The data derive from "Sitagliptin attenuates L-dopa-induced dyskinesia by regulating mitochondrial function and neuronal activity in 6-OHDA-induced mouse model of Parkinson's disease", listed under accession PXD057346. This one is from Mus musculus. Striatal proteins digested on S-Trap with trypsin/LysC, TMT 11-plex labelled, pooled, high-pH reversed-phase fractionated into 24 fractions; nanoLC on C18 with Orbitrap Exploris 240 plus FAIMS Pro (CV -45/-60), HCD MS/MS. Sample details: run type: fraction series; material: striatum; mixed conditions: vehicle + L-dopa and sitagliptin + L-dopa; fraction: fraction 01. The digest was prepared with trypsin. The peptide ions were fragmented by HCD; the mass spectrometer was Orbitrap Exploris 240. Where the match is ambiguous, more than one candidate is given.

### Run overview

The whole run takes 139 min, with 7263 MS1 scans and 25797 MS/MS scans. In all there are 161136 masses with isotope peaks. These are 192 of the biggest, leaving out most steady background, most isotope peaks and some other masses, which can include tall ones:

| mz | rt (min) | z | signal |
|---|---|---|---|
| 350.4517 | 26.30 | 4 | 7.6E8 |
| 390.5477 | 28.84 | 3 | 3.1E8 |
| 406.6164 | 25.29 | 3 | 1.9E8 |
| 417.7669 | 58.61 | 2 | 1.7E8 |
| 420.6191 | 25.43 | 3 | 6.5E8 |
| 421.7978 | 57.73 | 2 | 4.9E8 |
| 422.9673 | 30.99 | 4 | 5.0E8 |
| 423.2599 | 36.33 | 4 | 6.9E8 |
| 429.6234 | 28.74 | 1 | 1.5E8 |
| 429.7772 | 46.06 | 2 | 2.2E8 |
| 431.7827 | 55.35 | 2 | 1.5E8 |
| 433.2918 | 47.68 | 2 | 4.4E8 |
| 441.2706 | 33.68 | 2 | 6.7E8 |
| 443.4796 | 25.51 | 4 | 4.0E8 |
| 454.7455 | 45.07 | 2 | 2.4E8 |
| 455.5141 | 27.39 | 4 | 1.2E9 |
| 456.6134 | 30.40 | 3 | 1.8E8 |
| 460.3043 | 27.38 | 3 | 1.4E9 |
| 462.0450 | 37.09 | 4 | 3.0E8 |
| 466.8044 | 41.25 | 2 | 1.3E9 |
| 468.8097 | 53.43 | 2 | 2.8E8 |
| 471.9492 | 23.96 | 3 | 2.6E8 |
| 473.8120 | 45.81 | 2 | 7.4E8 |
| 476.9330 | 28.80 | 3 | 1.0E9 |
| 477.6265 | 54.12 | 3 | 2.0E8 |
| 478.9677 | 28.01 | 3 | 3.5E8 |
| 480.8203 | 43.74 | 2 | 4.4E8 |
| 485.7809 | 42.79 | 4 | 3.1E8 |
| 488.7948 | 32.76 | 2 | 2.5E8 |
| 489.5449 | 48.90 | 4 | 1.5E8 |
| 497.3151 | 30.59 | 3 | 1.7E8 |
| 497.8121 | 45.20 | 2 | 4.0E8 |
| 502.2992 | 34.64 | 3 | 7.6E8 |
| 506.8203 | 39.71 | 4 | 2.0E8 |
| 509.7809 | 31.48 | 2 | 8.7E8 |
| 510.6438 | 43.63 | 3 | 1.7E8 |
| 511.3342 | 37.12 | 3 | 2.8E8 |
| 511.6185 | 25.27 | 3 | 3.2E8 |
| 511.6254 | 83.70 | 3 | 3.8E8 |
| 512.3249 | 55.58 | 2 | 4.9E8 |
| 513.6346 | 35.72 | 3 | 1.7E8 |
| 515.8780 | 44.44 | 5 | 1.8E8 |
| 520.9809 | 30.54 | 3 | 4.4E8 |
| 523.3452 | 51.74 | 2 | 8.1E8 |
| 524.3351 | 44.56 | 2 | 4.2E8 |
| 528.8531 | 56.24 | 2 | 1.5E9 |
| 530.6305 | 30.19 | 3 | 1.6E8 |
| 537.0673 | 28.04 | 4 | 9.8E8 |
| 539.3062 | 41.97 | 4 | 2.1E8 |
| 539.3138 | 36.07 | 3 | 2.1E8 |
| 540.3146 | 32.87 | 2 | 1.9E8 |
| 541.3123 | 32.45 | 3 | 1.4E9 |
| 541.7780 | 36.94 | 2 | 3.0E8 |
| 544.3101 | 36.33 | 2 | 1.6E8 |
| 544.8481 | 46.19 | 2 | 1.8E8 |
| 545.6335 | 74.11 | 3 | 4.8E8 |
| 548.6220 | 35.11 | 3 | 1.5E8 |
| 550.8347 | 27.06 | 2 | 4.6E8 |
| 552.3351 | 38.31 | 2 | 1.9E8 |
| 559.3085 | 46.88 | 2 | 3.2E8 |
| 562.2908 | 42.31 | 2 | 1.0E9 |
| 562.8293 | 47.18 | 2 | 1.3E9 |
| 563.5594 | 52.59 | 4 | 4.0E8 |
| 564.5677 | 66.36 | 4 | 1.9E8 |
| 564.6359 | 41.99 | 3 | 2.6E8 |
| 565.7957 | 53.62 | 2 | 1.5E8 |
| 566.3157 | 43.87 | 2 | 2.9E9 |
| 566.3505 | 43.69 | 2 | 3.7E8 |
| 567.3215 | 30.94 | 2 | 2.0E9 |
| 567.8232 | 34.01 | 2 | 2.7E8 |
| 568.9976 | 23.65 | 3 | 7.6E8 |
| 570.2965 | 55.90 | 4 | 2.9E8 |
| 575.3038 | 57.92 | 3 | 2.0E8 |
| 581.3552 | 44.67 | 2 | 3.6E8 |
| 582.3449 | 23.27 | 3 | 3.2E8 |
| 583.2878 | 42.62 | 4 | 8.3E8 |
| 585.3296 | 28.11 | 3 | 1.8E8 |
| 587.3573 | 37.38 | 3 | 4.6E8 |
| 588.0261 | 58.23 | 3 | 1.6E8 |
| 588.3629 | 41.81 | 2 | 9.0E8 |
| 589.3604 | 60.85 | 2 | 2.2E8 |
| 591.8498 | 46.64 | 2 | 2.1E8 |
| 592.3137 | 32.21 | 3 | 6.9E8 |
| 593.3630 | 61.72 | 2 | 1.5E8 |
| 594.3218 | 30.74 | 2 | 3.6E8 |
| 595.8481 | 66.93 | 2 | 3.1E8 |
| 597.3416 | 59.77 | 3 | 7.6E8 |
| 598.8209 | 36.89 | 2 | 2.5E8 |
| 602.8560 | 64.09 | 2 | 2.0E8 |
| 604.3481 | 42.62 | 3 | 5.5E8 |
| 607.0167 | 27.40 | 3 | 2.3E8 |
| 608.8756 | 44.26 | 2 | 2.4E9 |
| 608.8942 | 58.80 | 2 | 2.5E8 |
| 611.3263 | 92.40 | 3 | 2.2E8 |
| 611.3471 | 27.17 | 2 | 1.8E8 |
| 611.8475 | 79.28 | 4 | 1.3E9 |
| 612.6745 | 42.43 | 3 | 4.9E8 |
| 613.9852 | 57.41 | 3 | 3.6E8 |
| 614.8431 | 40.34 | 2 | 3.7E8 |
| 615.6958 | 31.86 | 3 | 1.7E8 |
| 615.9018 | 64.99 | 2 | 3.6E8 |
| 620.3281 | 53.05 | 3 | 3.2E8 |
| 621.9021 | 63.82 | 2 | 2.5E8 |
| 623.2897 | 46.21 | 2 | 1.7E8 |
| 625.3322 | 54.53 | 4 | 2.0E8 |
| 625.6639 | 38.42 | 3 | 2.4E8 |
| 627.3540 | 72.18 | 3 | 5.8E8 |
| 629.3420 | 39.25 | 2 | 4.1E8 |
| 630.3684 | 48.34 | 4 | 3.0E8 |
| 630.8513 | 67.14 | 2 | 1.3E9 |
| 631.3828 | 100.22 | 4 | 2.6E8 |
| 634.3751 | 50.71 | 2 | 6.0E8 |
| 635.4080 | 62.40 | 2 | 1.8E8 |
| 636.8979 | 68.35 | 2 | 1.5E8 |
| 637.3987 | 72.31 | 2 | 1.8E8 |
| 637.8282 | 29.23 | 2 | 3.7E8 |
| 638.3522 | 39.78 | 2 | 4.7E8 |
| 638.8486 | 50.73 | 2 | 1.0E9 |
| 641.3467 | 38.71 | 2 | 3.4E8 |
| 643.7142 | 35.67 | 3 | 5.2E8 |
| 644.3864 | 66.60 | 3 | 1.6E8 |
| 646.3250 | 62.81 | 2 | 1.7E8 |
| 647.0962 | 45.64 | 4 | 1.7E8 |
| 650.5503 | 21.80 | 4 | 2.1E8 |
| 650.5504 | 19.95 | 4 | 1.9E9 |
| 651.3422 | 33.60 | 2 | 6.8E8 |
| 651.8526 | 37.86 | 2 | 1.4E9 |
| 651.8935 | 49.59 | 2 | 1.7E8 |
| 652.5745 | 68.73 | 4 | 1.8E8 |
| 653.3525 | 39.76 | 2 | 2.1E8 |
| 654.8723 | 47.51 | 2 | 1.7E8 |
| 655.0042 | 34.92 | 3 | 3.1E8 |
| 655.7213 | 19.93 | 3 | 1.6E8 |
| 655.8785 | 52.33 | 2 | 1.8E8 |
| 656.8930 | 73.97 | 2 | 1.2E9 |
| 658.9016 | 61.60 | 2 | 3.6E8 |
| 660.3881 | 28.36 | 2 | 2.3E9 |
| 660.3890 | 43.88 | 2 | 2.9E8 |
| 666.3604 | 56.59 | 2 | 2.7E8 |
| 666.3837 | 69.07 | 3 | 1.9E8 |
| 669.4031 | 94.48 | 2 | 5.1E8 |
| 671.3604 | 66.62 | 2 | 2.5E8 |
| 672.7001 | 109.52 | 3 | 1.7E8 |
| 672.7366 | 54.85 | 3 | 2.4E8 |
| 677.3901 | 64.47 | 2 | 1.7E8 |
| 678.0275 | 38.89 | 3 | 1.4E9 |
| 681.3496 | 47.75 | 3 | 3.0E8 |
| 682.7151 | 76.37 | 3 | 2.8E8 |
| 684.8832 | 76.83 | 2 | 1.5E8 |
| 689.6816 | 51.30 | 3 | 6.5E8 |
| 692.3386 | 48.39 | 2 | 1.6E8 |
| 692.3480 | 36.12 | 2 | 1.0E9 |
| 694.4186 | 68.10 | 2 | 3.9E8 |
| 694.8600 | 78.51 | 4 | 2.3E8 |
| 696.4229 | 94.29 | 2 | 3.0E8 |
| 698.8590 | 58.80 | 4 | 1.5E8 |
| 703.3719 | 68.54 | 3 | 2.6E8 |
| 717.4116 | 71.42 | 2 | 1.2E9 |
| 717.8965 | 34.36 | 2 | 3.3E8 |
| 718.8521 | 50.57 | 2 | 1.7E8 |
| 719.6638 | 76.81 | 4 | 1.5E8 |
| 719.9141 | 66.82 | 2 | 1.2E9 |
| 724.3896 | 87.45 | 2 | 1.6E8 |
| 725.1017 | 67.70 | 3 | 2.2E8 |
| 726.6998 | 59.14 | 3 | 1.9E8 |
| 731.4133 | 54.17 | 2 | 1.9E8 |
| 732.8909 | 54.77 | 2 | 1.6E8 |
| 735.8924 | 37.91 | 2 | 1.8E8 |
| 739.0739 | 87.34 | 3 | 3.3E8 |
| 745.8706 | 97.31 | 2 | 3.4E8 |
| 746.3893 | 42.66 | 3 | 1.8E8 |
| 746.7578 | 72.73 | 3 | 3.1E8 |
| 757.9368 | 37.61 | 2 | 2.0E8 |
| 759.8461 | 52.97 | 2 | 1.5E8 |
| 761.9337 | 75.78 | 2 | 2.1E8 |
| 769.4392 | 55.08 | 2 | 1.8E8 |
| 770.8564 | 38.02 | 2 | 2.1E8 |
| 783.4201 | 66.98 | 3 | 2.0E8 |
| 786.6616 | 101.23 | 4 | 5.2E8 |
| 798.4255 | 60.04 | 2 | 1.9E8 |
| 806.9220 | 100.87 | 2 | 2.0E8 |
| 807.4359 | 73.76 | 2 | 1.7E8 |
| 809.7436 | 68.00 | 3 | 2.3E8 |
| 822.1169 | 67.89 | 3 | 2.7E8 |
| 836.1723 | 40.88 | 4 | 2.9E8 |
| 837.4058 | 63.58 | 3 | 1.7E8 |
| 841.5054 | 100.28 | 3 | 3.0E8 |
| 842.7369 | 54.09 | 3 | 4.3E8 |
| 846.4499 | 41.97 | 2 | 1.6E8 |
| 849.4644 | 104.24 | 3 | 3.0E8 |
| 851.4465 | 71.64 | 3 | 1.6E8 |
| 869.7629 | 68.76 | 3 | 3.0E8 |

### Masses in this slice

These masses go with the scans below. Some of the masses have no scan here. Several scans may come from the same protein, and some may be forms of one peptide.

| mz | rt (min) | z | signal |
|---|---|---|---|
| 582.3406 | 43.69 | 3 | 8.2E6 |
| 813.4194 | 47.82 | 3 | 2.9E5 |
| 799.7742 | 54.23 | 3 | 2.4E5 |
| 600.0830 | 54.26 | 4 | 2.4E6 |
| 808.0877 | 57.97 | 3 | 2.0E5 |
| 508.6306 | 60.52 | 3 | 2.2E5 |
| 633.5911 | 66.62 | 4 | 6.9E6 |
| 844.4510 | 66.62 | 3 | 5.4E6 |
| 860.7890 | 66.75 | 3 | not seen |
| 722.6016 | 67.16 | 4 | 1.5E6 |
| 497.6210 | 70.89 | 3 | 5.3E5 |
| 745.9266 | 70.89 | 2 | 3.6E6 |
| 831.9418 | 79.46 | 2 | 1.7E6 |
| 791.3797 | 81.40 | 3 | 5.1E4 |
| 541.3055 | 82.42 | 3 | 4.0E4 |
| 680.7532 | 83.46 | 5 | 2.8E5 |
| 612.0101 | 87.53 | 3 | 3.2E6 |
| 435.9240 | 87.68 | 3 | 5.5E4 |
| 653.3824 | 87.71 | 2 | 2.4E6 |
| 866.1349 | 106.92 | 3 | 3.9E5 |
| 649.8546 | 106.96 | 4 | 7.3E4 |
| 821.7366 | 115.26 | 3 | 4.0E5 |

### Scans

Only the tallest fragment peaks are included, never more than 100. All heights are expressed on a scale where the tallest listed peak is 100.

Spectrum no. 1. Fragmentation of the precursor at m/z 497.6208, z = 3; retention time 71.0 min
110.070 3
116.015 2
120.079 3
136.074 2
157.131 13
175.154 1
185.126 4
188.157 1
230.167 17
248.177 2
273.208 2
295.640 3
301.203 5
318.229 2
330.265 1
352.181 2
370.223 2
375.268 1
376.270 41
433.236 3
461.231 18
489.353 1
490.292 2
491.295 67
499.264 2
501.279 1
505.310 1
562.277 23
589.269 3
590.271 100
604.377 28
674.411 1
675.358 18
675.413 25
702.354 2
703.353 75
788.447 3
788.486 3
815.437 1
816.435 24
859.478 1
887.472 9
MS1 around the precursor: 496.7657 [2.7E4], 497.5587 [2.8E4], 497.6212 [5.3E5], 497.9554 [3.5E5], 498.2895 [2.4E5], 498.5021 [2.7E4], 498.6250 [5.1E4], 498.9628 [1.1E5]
Putative IDs:
1. (+229.16)-AC(+57.02)ELLAIDK(+229.16) 0.99
Peak annotations: 157.131 int. LA-28 | 185.126 int. LA | 230.167 whole tag | 273.208 a1 | 301.203 b1 | 376.270 y1 | 433.236 a2 | 461.231 b2 | 491.295 y2 | 562.277 a3 | 590.271 b3 | 604.377 y3 | 675.358 a4 | 675.413 y4 | 703.353 b4 | 816.435 b5 | 859.478 a6 | 887.472 b6

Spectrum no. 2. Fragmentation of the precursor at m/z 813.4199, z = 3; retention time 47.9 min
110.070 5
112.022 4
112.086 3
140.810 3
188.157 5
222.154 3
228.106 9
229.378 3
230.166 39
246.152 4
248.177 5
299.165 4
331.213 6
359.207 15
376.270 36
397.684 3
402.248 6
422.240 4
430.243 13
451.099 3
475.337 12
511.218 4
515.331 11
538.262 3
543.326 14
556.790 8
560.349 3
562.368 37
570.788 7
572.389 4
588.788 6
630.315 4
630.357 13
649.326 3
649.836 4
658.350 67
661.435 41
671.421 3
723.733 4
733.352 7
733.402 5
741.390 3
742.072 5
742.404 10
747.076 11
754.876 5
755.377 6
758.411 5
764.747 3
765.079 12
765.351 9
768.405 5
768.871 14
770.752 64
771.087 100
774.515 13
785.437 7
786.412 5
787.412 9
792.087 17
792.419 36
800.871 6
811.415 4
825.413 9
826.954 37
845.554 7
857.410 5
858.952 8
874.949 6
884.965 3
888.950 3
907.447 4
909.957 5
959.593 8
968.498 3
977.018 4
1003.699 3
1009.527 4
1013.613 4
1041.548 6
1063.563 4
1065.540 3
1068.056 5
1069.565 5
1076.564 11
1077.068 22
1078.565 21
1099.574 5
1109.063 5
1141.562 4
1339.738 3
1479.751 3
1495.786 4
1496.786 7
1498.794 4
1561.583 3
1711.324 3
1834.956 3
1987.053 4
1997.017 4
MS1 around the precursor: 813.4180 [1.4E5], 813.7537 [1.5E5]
Putative IDs:
1. (+229.16)-EAIDM(+15.99)RENM(+15.99)QNAIVSVK(+229.16) 0.99
Peak annotations: 112.086 imm. R-17 | 230.166 whole tag | 299.165 int. NAI | 331.213 a1 | 359.207 b1 | 376.270 y1 | 402.248 a2 | 430.243 b2 | 475.337 y2 | 515.331 a3 | 543.326 b3 | 562.368 y3 | 630.357 a4 | 658.350 b4 | 661.435 y4 | 741.390 b5-64 | 774.515 y5 | 792.087 precursor-64(3+) | 792.419 precursor-64(3+)+i | 845.554 y6 | 959.593 y7

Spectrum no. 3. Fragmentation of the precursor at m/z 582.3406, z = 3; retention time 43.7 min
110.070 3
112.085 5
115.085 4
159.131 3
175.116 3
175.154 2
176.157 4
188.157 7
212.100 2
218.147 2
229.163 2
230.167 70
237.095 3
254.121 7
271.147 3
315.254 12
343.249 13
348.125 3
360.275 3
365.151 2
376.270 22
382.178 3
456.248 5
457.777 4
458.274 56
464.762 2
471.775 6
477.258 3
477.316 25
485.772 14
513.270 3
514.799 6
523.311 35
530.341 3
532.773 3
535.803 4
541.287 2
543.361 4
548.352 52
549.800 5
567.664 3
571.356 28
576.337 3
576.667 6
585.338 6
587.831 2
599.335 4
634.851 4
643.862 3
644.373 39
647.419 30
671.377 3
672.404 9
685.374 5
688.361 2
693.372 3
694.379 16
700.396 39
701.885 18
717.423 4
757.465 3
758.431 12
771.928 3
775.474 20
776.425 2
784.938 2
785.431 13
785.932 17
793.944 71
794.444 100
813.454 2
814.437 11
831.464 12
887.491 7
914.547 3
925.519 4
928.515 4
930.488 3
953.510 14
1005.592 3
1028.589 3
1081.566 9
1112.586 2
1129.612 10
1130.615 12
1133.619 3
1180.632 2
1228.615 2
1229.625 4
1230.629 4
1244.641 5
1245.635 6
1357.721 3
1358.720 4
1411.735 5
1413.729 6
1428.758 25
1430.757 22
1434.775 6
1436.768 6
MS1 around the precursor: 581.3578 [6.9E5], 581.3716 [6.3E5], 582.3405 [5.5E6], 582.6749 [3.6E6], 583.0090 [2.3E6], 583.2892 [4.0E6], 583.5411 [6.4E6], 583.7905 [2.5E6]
Putative IDs:
1. (+229.16)-IDLENRQVATK(+229.16) 0.99
Peak annotations: 112.085 imm. R-17 | 230.167 whole tag | 271.147 int. NR | 315.254 a1 | 343.249 b1 | 376.270 y1 | 457.777 y6-17(2+) | 458.274 b2 | 477.258 b6-17(2+) | 477.316 y2 | 485.772 b6(2+) | 513.270 int. LENR | 514.799 y7-17(2+) | 523.311 y7(2+) | 530.341 y3-18 | 541.287 b7-17(2+) | 543.361 a3 | 548.352 y3 | 549.800 b7(2+) | 571.356 b3 | 576.337 precursor-18(3+) | 576.667 precursor-17(3+) | 587.831 y8(2+) | 599.335 b8(2+) | 634.851 b9(2+) | 644.373 y9(2+) | 647.419 y4 | 672.404 a4 | 685.374 b10(2+) | 693.372 y10-17(2+) | 700.396 b4 | 701.885 y10(2+) | 757.465 y5-18 | 775.474 y5 | 814.437 b5 | 914.547 y6-17 | 953.510 b6-17 | 1028.589 y7-17 | 1081.566 b7-17 | 1180.632 b8-17

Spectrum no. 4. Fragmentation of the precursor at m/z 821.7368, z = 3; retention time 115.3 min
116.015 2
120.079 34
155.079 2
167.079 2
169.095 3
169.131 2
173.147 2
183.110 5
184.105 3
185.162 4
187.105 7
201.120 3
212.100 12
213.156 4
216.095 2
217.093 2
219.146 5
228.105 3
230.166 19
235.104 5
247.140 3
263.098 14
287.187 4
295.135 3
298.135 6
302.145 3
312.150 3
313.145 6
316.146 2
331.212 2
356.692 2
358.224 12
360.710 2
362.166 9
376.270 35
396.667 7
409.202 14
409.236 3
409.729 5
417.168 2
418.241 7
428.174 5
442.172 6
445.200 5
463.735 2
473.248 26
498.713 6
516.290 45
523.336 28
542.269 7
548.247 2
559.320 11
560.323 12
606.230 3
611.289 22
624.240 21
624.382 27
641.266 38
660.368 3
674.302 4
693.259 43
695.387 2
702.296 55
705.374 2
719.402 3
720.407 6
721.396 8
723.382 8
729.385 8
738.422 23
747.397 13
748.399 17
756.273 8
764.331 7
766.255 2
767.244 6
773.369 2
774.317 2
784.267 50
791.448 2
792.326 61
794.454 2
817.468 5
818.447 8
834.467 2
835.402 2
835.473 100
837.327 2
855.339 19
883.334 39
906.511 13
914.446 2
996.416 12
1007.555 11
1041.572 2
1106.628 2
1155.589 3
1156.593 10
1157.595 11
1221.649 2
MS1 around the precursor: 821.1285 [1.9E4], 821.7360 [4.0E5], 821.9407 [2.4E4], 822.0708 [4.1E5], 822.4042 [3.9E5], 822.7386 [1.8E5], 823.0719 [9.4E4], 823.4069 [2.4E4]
Putative IDs:
1. (+229.16)-GADC(+47.98)C(+57.02)VLVFDVTAPNTFK(+229.16) 0.90
Peak annotations: 120.079 imm. F | 169.095 int. AP | 183.110 int. VT-18 | 184.105 int. PN-28 | 185.162 int. VL-28 | 201.120 int. VT | 212.100 int. PN | 213.156 int. VL | 216.095 int. NT | 219.146 int. VF-28 | 230.166 whole tag | 235.104 int. FD-28 | 247.140 int. VF | 263.098 int. FD | 287.187 b1 | 295.135 int. PNT-18 | 298.135 int. DVT-18 | 313.145 int. PNT | 316.146 int. DVT | 358.224 b2 | 360.710 y4-18(2+) | 362.166 int. VFD | 376.270 y1 | 409.236 y5-18(2+) | 409.729 y5-17(2+) | 418.241 y5(2+) | 473.248 b3 | 523.336 y2 | 606.230 b4-18 | 624.240 b4 | 624.382 y3 | 720.407 y4-18 | 721.396 y4-17 | 738.422 y4 | 756.273 a5 | 766.255 b5-18 | 784.267 b5 | 817.468 y5-18 | 818.447 y5-17 | 835.473 y5 | 855.339 a6 | 883.334 b6 | 906.511 y6 | 996.416 b7 | 1007.555 y7 | 1106.628 y8 | 1221.649 y9

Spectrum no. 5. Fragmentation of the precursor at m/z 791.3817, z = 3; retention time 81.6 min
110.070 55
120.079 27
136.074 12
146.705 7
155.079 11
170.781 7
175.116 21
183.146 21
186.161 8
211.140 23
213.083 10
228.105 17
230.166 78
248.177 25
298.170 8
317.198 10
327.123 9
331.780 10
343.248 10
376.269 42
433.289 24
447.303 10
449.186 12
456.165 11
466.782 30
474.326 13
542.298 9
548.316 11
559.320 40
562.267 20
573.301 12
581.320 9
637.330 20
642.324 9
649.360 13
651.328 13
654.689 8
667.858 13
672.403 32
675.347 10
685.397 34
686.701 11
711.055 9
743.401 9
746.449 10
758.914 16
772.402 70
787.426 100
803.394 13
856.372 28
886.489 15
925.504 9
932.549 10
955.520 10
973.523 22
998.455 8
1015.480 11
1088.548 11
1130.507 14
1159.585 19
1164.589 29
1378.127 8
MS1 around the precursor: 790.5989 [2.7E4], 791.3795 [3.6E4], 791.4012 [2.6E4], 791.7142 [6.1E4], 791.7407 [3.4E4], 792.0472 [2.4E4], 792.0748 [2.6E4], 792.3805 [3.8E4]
Putative IDs:
1. (+229.16)-SIELDVSDGPDNEPILC(+57.02)NR 0.99
Peak annotations: 175.116 y1 | 230.166 whole tag | 317.198 b1 | 327.123 int. PDN | 449.186 y3 | 456.165 int. PDNE | 559.320 b3 | 562.267 y4 | 672.403 b4 | 675.347 y5 | 772.402 y6 | 787.426 b5 | 886.489 b6 | 955.520 b7-18 | 973.523 b7 | 998.455 y8-17 | 1015.480 y8 | 1088.548 b8 | 1130.507 y9

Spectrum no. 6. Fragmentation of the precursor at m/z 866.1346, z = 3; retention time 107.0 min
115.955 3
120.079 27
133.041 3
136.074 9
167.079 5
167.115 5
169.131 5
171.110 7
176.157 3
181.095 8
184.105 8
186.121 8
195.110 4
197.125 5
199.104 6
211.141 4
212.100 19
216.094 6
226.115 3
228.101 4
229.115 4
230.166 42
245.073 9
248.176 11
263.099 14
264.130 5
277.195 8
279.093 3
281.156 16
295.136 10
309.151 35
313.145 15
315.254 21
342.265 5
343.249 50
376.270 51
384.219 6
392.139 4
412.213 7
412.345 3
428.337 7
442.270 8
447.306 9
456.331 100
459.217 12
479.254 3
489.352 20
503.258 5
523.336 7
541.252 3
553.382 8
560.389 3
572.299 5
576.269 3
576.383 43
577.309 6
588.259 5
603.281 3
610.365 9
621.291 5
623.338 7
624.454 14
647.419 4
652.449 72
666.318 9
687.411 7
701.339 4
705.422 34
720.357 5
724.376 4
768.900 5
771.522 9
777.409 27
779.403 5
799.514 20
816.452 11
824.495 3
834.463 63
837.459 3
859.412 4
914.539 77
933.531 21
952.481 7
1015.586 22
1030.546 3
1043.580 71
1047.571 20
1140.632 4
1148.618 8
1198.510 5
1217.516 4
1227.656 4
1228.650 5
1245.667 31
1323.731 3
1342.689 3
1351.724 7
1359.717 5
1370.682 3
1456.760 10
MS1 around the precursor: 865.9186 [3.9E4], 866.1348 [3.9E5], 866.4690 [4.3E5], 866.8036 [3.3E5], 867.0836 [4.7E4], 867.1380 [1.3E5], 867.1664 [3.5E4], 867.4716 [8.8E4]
Putative IDs:
1. (+229.16)-ILPVFDEPPNPTNVEESLK(+229.16) 0.99
Peak annotations: 120.079 imm. F | 167.115 int. PP-28 | 169.131 int. PV-28 | 171.110 int. PT-28 | 181.095 int. PT-18 | 184.105 int. PN-28 | 195.110 int. PP | 197.125 int. PV | 199.104 int. PT | 211.141 int. LP | 212.100 int. PN | 216.094 int. TN | 229.115 int. VE | 230.166 whole tag | 245.073 int. DE | 263.099 int. FD | 295.136 int. NPT-18 | 309.151 int. PPN | 313.145 int. NPT | 315.254 a1 | 343.249 b1 | 376.270 y1 | 392.139 int. FDE | 412.213 int. PTNV | 428.337 a2 | 456.331 b2 | 459.217 int. PVFD | 489.352 y2 | 541.252 int. PTNVE | 553.382 b3 | 576.383 y3 | 588.259 int. PVFDE | 621.291 int. PPNPTN | 623.338 y9(2+) | 624.454 a4 | 652.449 b4 | 687.411 y4-18 | 705.422 y4 | 768.900 y12-17(2+) | 771.522 a5 | 777.409 y12(2+) | 799.514 b5 | 816.452 y5-18 | 834.463 y5 | 914.539 b6 | 933.531 y6 | 1015.586 a7 | 1030.546 y7-17 | 1043.580 b7 | 1047.571 y7 | 1140.632 b8 | 1148.618 y8 | 1227.656 y9-18 | 1228.650 y9-17 | 1245.667 y9 | 1323.731 a10 | 1342.689 y10-17 | 1351.724 b10 | 1359.717 y10 | 1456.760 y11

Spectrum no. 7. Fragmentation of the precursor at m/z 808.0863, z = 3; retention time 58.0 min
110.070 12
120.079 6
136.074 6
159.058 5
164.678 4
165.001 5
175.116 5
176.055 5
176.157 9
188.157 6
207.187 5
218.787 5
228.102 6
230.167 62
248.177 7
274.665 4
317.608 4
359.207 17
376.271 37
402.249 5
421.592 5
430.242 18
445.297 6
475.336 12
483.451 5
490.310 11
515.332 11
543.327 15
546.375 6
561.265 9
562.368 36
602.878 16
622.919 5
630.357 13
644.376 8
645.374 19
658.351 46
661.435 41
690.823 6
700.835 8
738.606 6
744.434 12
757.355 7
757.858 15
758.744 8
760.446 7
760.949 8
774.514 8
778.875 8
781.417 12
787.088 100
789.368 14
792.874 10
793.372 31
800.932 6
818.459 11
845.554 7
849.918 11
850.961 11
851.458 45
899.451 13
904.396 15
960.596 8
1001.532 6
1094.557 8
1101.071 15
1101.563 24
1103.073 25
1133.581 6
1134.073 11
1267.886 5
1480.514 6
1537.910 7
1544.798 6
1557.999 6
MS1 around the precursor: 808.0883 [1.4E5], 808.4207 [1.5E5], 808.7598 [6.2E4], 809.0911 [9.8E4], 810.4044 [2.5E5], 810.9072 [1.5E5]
Against scan 2, this peptide measures about 16.00 Da lighter. Shared peaks include that scan's b3, b4, y1, y2, y3, y4, y5 and y6.
Putative IDs:
1. (+229.16)-EAIDMRENM(+15.99)QNAIVSVK(+229.16) 0.65
2. (+229.16)-EAIDM(+15.99)RENMQNAIVSVK(+229.16) 0.35
The fragments leave the site open.
Peak annotations (first sequence): 230.167 whole tag | 359.207 b1 | 376.271 y1 | 402.249 a2 | 430.242 b2 | 475.336 y2 | 515.332 a3 | 543.327 b3 | 562.368 y3 | 630.357 a4 | 658.351 b4 | 661.435 y4 | 774.514 y5 | 845.554 y6

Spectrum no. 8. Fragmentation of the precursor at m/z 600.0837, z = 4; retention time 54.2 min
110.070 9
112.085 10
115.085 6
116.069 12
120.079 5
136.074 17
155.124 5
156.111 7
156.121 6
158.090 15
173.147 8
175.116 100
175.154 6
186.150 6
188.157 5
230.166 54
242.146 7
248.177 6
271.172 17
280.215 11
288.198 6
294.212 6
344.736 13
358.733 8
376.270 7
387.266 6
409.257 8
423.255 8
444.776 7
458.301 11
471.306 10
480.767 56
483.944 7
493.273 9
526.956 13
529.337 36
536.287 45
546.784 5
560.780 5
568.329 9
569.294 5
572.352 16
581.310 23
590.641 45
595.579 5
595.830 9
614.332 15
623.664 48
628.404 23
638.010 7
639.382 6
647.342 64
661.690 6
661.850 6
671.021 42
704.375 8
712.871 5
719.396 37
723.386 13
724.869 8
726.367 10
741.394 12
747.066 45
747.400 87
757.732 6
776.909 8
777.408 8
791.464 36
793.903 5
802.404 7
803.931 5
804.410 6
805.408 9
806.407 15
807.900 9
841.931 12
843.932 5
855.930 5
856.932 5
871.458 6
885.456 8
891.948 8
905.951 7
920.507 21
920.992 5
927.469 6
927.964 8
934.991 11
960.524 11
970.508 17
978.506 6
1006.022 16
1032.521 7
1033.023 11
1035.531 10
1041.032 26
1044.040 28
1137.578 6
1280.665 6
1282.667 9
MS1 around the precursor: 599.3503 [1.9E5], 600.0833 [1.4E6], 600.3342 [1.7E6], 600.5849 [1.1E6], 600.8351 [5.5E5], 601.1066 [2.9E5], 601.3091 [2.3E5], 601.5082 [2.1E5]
Putative IDs:
1. (+229.16)-K(+229.16)EEDC(+57.02)K(+229.16)EYVAAVLR 0.99
Peak annotations: 112.085 imm. R-17 | 136.074 imm. Y | 158.090 y1-17 | 175.116 y1 | 230.166 whole tag | 242.146 int. VAA | 271.172 y2-17 | 288.198 y2 | 294.212 b1(2+) | 358.733 b2(2+) | 387.266 y3 | 423.255 b3(2+) | 458.301 y4 | 480.767 b4(2+) | 493.273 b6(3+) | 529.337 y5 | 536.287 b7(3+) | 560.780 b5(2+) | 590.641 b8(3+) | 595.579 precursor-18(4+) | 595.830 precursor-17(4+) | 623.664 b9(3+) | 628.404 y6 | 639.382 y9(2+) | 647.342 b10(3+) | 671.021 b11(3+) | 719.396 y10(2+) | 776.909 y11(2+) | 777.408 y11(2+)+i | 791.464 y7 | 803.931 b7(2+) | 885.456 b8(2+) | 905.951 y13(2+) | 920.507 y8 | 934.991 b9(2+) | 960.524 b4 | 970.508 b10(2+) | 1006.022 b11(2+)

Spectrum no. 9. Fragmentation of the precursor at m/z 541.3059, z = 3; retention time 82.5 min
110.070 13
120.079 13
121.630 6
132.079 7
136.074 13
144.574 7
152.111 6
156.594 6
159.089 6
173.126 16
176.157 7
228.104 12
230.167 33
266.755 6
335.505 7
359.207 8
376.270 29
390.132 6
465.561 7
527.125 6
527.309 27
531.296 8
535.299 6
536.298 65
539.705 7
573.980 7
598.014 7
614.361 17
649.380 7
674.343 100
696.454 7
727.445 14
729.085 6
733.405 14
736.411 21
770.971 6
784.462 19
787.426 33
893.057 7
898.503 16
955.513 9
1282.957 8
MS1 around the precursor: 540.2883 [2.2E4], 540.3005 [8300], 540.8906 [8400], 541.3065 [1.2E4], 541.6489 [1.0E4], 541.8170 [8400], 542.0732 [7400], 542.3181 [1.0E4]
Putative IDs:
1. (+229.16)-ELSDLVSIC(+57.02)K(+229.16) 0.99
Peak annotations: 230.167 whole tag | 359.207 b1 | 376.270 y1 | 535.299 precursor-18(3+) | 536.298 y2 | 649.380 y3 | 674.343 b4 | 736.411 y4 | 787.426 b5 | 955.513 b7-18

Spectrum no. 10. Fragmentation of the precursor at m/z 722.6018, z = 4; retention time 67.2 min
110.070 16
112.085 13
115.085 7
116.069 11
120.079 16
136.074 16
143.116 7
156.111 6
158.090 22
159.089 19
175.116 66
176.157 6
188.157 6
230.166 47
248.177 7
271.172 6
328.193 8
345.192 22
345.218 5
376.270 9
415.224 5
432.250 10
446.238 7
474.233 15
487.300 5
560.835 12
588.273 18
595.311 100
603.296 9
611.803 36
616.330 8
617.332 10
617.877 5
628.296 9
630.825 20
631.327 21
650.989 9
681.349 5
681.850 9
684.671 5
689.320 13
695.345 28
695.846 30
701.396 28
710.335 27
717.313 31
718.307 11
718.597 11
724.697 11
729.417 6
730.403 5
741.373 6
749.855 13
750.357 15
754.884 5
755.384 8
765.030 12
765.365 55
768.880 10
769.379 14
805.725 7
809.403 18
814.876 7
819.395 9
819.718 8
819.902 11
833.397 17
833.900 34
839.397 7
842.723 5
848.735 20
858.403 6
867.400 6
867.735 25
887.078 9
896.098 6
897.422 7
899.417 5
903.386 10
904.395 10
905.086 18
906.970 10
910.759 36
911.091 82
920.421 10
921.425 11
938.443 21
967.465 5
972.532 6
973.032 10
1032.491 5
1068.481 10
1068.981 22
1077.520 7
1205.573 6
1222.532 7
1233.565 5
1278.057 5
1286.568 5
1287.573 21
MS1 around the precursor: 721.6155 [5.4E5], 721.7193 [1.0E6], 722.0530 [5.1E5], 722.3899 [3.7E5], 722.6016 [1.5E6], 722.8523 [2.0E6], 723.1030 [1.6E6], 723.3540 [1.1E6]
Putative IDs:
1. (+229.16)-DENEWK(+229.16)EFEQREVDYSGLR 0.99
Peak annotations: 112.085 imm. R-17 | 120.079 imm. F | 136.074 imm. Y | 158.090 y1-17 | 159.089 imm. W | 175.116 y1 | 230.166 whole tag | 271.172 y2-17 | 328.193 y3-17 | 345.192 b1 | 345.218 y3 | 415.224 y4-17 | 432.250 y4 | 446.238 a2 | 474.233 b2 | 487.300 int. K(+229.16)E | 588.273 b3 | 595.311 y5 | 611.803 y10(2+) | 630.825 b6(2+) | 631.327 b6(2+)+i | 689.320 a4 | 695.345 b7(2+) | 695.846 b7(2+)+i | 710.335 y6 | 717.313 b4 | 749.855 y12(2+) | 750.357 y12(2+)+i | 765.030 b14(3+) | 768.880 b8(2+) | 769.379 b8(2+)+i | 809.403 y7 | 833.397 b9(2+) | 833.900 b9(2+)+i | 867.400 b17(3+) | 897.422 b10(2+) | 903.386 b5 | 904.395 b5+i | 921.425 y8-17 | 938.443 y8 | 1077.520 y9-17 | 1205.573 y10-17

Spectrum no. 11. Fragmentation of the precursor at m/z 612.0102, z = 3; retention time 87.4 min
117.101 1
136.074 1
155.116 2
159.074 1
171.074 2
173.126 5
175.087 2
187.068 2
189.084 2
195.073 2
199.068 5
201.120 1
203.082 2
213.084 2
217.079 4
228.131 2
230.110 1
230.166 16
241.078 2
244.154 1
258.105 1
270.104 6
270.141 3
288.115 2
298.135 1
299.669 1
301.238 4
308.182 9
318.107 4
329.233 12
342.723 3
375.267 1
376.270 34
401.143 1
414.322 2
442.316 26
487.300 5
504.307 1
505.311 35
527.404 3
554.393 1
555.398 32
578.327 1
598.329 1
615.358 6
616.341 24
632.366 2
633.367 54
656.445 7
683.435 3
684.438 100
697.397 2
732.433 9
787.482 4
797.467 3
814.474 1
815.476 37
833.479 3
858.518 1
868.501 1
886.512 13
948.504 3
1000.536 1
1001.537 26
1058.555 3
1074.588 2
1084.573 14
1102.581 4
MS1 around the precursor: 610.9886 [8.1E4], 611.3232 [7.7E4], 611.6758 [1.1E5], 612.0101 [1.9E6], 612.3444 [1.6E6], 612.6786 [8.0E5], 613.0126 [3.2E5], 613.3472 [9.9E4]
Putative IDs:
1. (+229.16)-VLIEMADTVQEK(+229.16) 0.99
Peak annotations: 159.074 int. AD-28 | 173.126 int. TV-28 | 175.087 int. MA-28 | 187.068 int. AD | 189.084 int. DT-28 | 199.068 int. DT-18 | 201.120 int. TV | 203.082 int. MA | 217.079 int. DT | 228.131 int. VQ | 230.110 int. QE-28 | 230.166 whole tag | 244.154 y2-18(2+) | 258.105 int. QE | 270.104 int. ADT-18 | 288.115 int. ADT | 301.238 a1 | 308.182 y3-18(2+) | 318.107 int. MAD | 329.233 b1 | 376.270 y1 | 414.322 a2 | 442.316 b2 | 487.300 y2-18 | 505.311 y2 | 527.404 a3 | 555.398 b3 | 615.358 y3-18 | 616.341 y3-17 | 633.367 y3 | 656.445 a4 | 684.438 b4 | 732.433 y4 | 787.482 a5 | 797.467 b5-18 | 815.476 b5 | 833.479 y5 | 858.518 a6 | 868.501 b6-18 | 886.512 b6 | 948.504 y6 | 1001.537 b7 | 1074.588 a8 | 1084.573 b8-18 | 1102.581 b8

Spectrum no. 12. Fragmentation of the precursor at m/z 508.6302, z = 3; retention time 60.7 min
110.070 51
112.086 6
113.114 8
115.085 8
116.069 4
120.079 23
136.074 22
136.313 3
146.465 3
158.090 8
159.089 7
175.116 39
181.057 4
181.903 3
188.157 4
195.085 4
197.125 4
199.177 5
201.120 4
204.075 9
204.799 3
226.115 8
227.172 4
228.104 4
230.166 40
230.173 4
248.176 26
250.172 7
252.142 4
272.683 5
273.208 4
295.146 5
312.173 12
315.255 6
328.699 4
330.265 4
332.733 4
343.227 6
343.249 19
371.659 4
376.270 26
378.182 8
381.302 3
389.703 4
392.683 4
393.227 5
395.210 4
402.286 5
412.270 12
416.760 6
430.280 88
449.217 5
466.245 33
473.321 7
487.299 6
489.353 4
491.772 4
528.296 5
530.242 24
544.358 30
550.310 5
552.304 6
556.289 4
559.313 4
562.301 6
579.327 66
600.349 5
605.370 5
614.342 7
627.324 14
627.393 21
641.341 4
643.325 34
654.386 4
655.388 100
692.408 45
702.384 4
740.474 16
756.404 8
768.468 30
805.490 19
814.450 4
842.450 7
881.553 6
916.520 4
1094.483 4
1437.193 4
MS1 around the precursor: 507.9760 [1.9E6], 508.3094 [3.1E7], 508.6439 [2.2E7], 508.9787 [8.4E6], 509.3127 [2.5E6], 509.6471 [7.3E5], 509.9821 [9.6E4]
Putative IDs:
1. (+229.16)-ISPQLLLAM(+15.99)HR 0.99
Peak annotations: 110.070 imm. H | 112.086 imm. R-17 | 158.090 y1-17 | 175.116 y1 | 199.177 int. LL-28 | 226.115 int. PQ | 227.172 int. LL | 230.166 whole tag | 295.146 y2-17 | 312.173 y2 | 315.255 a1 | 343.249 b1 | 395.210 y3-64 | 402.286 a2 | 412.270 b2-18 | 430.280 b2 | 466.245 y4-64 | 487.299 precursor-64(3+) | 530.242 y4 | 579.327 y5-64 | 627.393 a4 | 643.325 y5 | 655.388 b4 | 692.408 y6-64 | 740.474 a5 | 756.404 y6 | 768.468 b5 | 805.490 y7-64 | 881.553 b6

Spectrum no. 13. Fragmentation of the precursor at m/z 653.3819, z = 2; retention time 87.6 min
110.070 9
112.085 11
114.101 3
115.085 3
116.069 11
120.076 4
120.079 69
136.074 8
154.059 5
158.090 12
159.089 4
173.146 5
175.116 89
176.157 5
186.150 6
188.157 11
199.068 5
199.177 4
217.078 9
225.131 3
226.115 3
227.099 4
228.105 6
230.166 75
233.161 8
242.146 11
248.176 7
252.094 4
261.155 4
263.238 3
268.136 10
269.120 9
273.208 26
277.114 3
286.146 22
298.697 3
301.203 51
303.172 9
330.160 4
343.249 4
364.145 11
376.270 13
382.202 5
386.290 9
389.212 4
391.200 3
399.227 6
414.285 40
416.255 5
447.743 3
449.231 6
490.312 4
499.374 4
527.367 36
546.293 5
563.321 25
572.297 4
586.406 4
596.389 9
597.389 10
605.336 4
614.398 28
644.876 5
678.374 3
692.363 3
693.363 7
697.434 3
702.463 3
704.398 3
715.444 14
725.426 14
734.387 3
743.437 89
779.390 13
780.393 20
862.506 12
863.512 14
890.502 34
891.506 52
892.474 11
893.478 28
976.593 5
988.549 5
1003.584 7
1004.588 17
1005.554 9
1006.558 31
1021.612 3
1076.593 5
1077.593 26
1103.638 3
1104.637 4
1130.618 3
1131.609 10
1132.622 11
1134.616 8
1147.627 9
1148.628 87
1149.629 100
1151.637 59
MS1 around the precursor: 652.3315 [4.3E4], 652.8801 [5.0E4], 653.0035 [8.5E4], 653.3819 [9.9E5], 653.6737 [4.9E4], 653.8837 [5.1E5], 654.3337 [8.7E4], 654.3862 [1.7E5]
Putative IDs:
1. (+229.16)-ALLSEFLQR 0.99
Peak annotations: 112.085 imm. R-17 | 120.079 imm. F | 158.090 y1-17 | 175.116 y1 | 199.068 int. SE-18 | 217.078 int. SE | 230.166 whole tag | 233.161 int. FL-28 | 242.146 int. LQ | 261.155 int. FL | 273.208 a1 | 277.114 int. EF | 286.146 y2-17 | 301.203 b1 | 303.172 y2 | 330.160 int. LSE | 364.145 int. SEF | 386.290 a2 | 389.212 int. FLQ | 399.227 y3-17 | 414.285 b2 | 416.255 y3 | 499.374 a3 | 527.367 b3 | 546.293 y4-17 | 563.321 y4 | 586.406 a4 | 596.389 b4-18 | 614.398 b4 | 692.363 y5 | 715.444 a5 | 725.426 b5-18 | 743.437 b5 | 779.390 y6 | 862.506 a6 | 890.502 b6 | 892.474 y7 | 1003.584 b7 | 1005.554 y8

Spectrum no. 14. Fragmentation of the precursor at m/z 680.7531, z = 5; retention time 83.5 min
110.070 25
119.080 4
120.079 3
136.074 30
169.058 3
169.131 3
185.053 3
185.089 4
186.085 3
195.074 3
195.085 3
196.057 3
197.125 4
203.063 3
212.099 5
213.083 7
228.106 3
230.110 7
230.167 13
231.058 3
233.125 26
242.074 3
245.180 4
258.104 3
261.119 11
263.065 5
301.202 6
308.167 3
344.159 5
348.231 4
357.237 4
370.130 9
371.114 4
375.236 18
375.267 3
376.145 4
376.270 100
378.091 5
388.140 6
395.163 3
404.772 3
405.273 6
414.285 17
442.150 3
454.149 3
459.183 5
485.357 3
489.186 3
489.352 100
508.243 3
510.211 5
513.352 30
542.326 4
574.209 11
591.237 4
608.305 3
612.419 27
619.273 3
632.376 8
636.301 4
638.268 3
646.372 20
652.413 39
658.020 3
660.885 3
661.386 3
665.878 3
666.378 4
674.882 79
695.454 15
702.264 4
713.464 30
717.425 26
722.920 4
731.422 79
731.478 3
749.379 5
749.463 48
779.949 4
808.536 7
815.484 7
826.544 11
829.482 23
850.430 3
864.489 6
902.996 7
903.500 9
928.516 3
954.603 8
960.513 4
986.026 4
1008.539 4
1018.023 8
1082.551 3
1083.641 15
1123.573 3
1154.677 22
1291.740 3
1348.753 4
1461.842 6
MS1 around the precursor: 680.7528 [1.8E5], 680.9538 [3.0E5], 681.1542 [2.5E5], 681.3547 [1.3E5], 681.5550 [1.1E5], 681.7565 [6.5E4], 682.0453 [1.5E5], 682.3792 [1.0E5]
Putative IDs:
1. (+229.16)-ALVVTIQEAHGLPVM(+15.99)DDQTQGSDPYIK(+229.16) 0.99
Peak annotations: 110.070 imm. H | 136.074 imm. Y | 169.131 int. PV-28 | 185.053 int. SD-18 | 185.089 int. DP-28 | 186.085 int. QG | 195.085 int. HG | 197.125 int. PV | 203.063 int. SD | 212.099 int. QT-18 | 213.083 int. DP | 230.110 int. QT | 230.167 whole tag | 231.058 int. DD | 233.125 int. PY-28 | 245.180 y2(2+) | 258.104 int. QE | 261.119 int. PY | 263.065 int. M(+15.99)D | 301.202 b1 | 308.167 int. HGL | 344.159 int. PVM(+15.99) | 375.236 y4(2+) | 376.145 int. DPY | 376.270 y1 | 378.091 int. M(+15.99)DD | 388.140 int. QGSD | 395.163 int. EAHG | 414.285 b2 | 459.183 int. PVM(+15.99)D | 485.357 a3 | 489.352 y2 | 513.352 b3 | 574.209 int. PVM(+15.99)DD | 612.419 b4 | 646.372 b10(2+) | 652.413 y3 | 665.878 b11-18(2+) | 666.378 b11-18(2+)+i | 674.882 b11(2+) | 695.454 b5-18 | 702.264 int. PVM(+15.99)DDQ | 713.464 b5 | 731.422 b12(2+) | 749.463 y4 | 779.949 b13(2+) | 808.536 b6-18 | 826.544 b6 | 829.482 b14(2+) | 864.489 y5 | 902.996 b15(2+) | 903.500 b15(2+)+i | 954.603 b7 | 960.513 b16(2+) | 1008.539 y7 | 1018.023 b17(2+) | 1083.641 b8 | 1123.573 b19-18(2+) | 1154.677 b9 | 1291.740 b10 | 1348.753 b11 | 1461.842 b12

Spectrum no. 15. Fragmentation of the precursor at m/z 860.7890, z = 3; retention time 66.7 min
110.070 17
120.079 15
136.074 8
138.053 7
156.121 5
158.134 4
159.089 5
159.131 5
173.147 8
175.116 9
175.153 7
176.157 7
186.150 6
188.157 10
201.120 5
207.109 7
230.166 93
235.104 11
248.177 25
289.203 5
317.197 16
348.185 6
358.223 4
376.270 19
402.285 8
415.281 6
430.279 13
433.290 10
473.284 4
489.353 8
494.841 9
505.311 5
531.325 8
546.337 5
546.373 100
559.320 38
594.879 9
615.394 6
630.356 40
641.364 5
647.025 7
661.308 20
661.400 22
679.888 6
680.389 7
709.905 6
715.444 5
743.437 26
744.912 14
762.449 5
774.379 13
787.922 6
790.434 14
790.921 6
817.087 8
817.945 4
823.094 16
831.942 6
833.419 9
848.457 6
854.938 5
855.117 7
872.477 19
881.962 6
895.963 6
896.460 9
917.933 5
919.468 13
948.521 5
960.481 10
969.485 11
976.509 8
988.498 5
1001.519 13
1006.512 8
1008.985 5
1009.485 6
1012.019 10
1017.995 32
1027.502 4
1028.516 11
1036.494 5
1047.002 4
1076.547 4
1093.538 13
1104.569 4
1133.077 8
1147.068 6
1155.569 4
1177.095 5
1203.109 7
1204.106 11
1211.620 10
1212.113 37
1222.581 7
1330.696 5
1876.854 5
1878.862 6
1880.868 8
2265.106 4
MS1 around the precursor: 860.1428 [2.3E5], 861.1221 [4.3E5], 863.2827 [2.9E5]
Putative IDs:
1. (+229.16)-SLEAIEEK(+229.16)ESSEEN(+0.98)GK(+229.16)L 0.99
Peak annotations: 230.166 whole tag | 289.203 a1 | 317.197 b1 | 402.285 a2 | 415.281 int. GK(+229.16) | 430.279 b2 | 489.353 y2 | 531.325 a3 | 546.373 y3 | 559.320 b3 | 630.356 b4 | 661.400 y4 | 679.888 b8(2+) | 680.389 b8(2+)+i | 715.444 a5 | 743.437 b5 | 787.922 b10(2+) | 790.434 y5 | 854.938 y11(2+) | 855.117 precursor-17(3+) | 872.477 b6 | 895.963 b12(2+) | 896.460 b12(2+)+i | 919.468 y12(2+) | 960.481 b13(2+) | 988.498 y7-18 | 1001.519 b7 | 1006.512 y7 | 1008.985 b14-18(2+) | 1009.485 b14-17(2+) | 1017.995 b14(2+) | 1093.538 y8 | 1222.581 y9

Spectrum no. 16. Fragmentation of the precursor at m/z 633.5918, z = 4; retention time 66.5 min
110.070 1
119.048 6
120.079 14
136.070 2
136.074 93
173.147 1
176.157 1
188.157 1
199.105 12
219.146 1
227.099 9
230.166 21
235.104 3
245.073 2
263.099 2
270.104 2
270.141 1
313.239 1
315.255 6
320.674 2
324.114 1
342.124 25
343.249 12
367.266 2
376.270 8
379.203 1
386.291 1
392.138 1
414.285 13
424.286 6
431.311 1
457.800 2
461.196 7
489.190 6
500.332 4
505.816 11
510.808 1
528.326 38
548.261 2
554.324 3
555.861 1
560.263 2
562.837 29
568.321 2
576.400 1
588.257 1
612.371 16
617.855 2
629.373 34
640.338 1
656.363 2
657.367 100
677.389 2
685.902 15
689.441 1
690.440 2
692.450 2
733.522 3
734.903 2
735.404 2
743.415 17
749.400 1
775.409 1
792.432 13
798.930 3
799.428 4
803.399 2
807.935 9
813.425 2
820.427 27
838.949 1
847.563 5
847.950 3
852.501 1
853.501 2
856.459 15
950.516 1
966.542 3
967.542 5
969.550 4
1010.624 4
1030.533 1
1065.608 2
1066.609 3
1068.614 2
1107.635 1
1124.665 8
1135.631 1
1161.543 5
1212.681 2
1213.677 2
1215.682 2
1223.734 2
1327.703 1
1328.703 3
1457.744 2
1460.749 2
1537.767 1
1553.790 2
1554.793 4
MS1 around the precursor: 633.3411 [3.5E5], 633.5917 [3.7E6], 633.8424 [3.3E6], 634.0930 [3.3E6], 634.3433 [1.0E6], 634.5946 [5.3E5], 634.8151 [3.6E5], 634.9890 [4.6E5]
Putative IDs:
1. (+229.16)-IANEYPEDFVNYNK(+229.16)K(+229.16) 0.99
Peak annotations: 120.079 imm. F | 136.074 imm. Y | 199.105 int. PE-28 | 227.099 int. PE | 230.166 whole tag | 235.104 int. DF-28 | 245.073 int. ED | 263.099 int. DF | 315.255 a1 | 324.114 int. PED-18 | 342.124 int. PED | 343.249 b1 | 367.266 y2(2+) | 376.270 y1 | 386.291 a2 | 392.138 int. EDF | 414.285 b2 | 424.286 y3(2+) | 489.190 int. PEDF | 500.332 a3 | 505.816 y4(2+) | 528.326 b3 | 554.324 y5-17(2+) | 562.837 y5(2+) | 588.257 int. PEDFV | 612.371 y6(2+) | 629.373 a4 | 640.338 b4-17 | 657.367 b4 | 677.389 y7-17(2+) | 685.902 y7(2+) | 733.522 y2 | 734.903 y8-17(2+) | 735.404 y8-17(2+)+i | 743.415 y8(2+) | 749.400 int. NYNK(+229.16) | 792.432 a5 | 798.930 y9-18(2+) | 799.428 y9-17(2+) | 803.399 b5-17 | 807.935 y9(2+) | 820.427 b5 | 847.563 y3 | 847.950 y10-17(2+) | 856.459 y10(2+) | 1010.624 y4 | 1107.635 y5-17 | 1124.665 y5 | 1161.543 b8 | 1223.734 y6

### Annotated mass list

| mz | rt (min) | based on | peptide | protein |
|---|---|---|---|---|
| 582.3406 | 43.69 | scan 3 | (+229.16)-IDLENRQVATK(+229.16) | Rab7a |
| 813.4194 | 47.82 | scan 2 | (+229.16)-EAIDM(+15.99)RENM(+15.99)QNAIVSVK(+229.16) | Plcl1 |
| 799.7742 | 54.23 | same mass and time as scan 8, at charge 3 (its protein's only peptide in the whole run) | (+229.16)-K(+229.16)EEDC(+57.02)K(+229.16)EYVAAVLR | Vps11 (rests on one peptide) |
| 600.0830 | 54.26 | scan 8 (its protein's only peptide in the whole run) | (+229.16)-K(+229.16)EEDC(+57.02)K(+229.16)EYVAAVLR | Vps11 (rests on one peptide) |
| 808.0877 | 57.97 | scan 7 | (+229.16)-EAIDMRENM(+15.99)QNAIVSVK(+229.16) (site uncertain) | Plcl1 |
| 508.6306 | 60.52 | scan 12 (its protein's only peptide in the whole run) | (+229.16)-ISPQLLLAM(+15.99)HR | Cnnm2 (rests on one peptide) |
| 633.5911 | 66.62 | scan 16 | (+229.16)-IANEYPEDFVNYNK(+229.16)K(+229.16) | Plcl1 |
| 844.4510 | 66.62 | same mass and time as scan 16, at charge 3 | (+229.16)-IANEYPEDFVNYNK(+229.16)K(+229.16) | Plcl1 |
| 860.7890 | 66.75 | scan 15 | (+229.16)-SLEAIEEK(+229.16)ESSEEN(+0.98)GK(+229.16)L | Plcl1 |
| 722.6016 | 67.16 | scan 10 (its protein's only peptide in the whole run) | (+229.16)-DENEWK(+229.16)EFEQREVDYSGLR | Cdv3 (rests on one peptide) |
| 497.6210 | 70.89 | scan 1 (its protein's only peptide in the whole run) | (+229.16)-AC(+57.02)ELLAIDK(+229.16) | Dffa (rests on one peptide) |
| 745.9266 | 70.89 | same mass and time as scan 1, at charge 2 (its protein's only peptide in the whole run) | (+229.16)-AC(+57.02)ELLAIDK(+229.16) | Dffa (rests on one peptide) |
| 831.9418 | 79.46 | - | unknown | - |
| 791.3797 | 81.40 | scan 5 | (+229.16)-SIELDVSDGPDNEPILC(+57.02)NR | Plcl1 |
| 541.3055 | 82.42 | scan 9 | (+229.16)-ELSDLVSIC(+57.02)K(+229.16) | Plcl1 |
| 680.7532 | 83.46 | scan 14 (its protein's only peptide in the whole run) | (+229.16)-ALVVTIQEAHGLPVM(+15.99)DDQTQGSDPYIK(+229.16) | Syt11 (rests on one peptide) |
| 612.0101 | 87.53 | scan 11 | (+229.16)-VLIEMADTVQEK(+229.16) | Plcl1 |
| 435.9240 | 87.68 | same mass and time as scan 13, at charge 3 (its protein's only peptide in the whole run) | (+229.16)-ALLSEFLQR | Cyb5r4 (rests on one peptide) |
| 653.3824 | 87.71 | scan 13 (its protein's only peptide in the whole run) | (+229.16)-ALLSEFLQR | Cyb5r4 (rests on one peptide) |
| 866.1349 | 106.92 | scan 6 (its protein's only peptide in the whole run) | (+229.16)-ILPVFDEPPNPTNVEESLK(+229.16) | Tmod3 (rests on one peptide) |
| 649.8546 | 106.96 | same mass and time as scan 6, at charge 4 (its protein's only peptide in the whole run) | (+229.16)-ILPVFDEPPNPTNVEESLK(+229.16) | Tmod3 (rests on one peptide) |
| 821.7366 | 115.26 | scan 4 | (+229.16)-GADC(+47.98)C(+57.02)VLVFDVTAPNTFK(+229.16) | Rab7a |

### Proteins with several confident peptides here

- Scans 2, 5, 7, 9, 11, 15 and 16: 6 peptides of Inactive phospholipase C-like protein 1 (Plcl1, Q3USB7). These scans cover residues 442-460, 585-594, 624-638, 897-913, 981-992 and 1080-1096 of its 1096 residues.
- Scans 3 and 4: 2 peptides of Ras-related protein Rab-7a (Rab7a, P51150). These scans cover residues 80-97 and 127-137 of its 207 residues.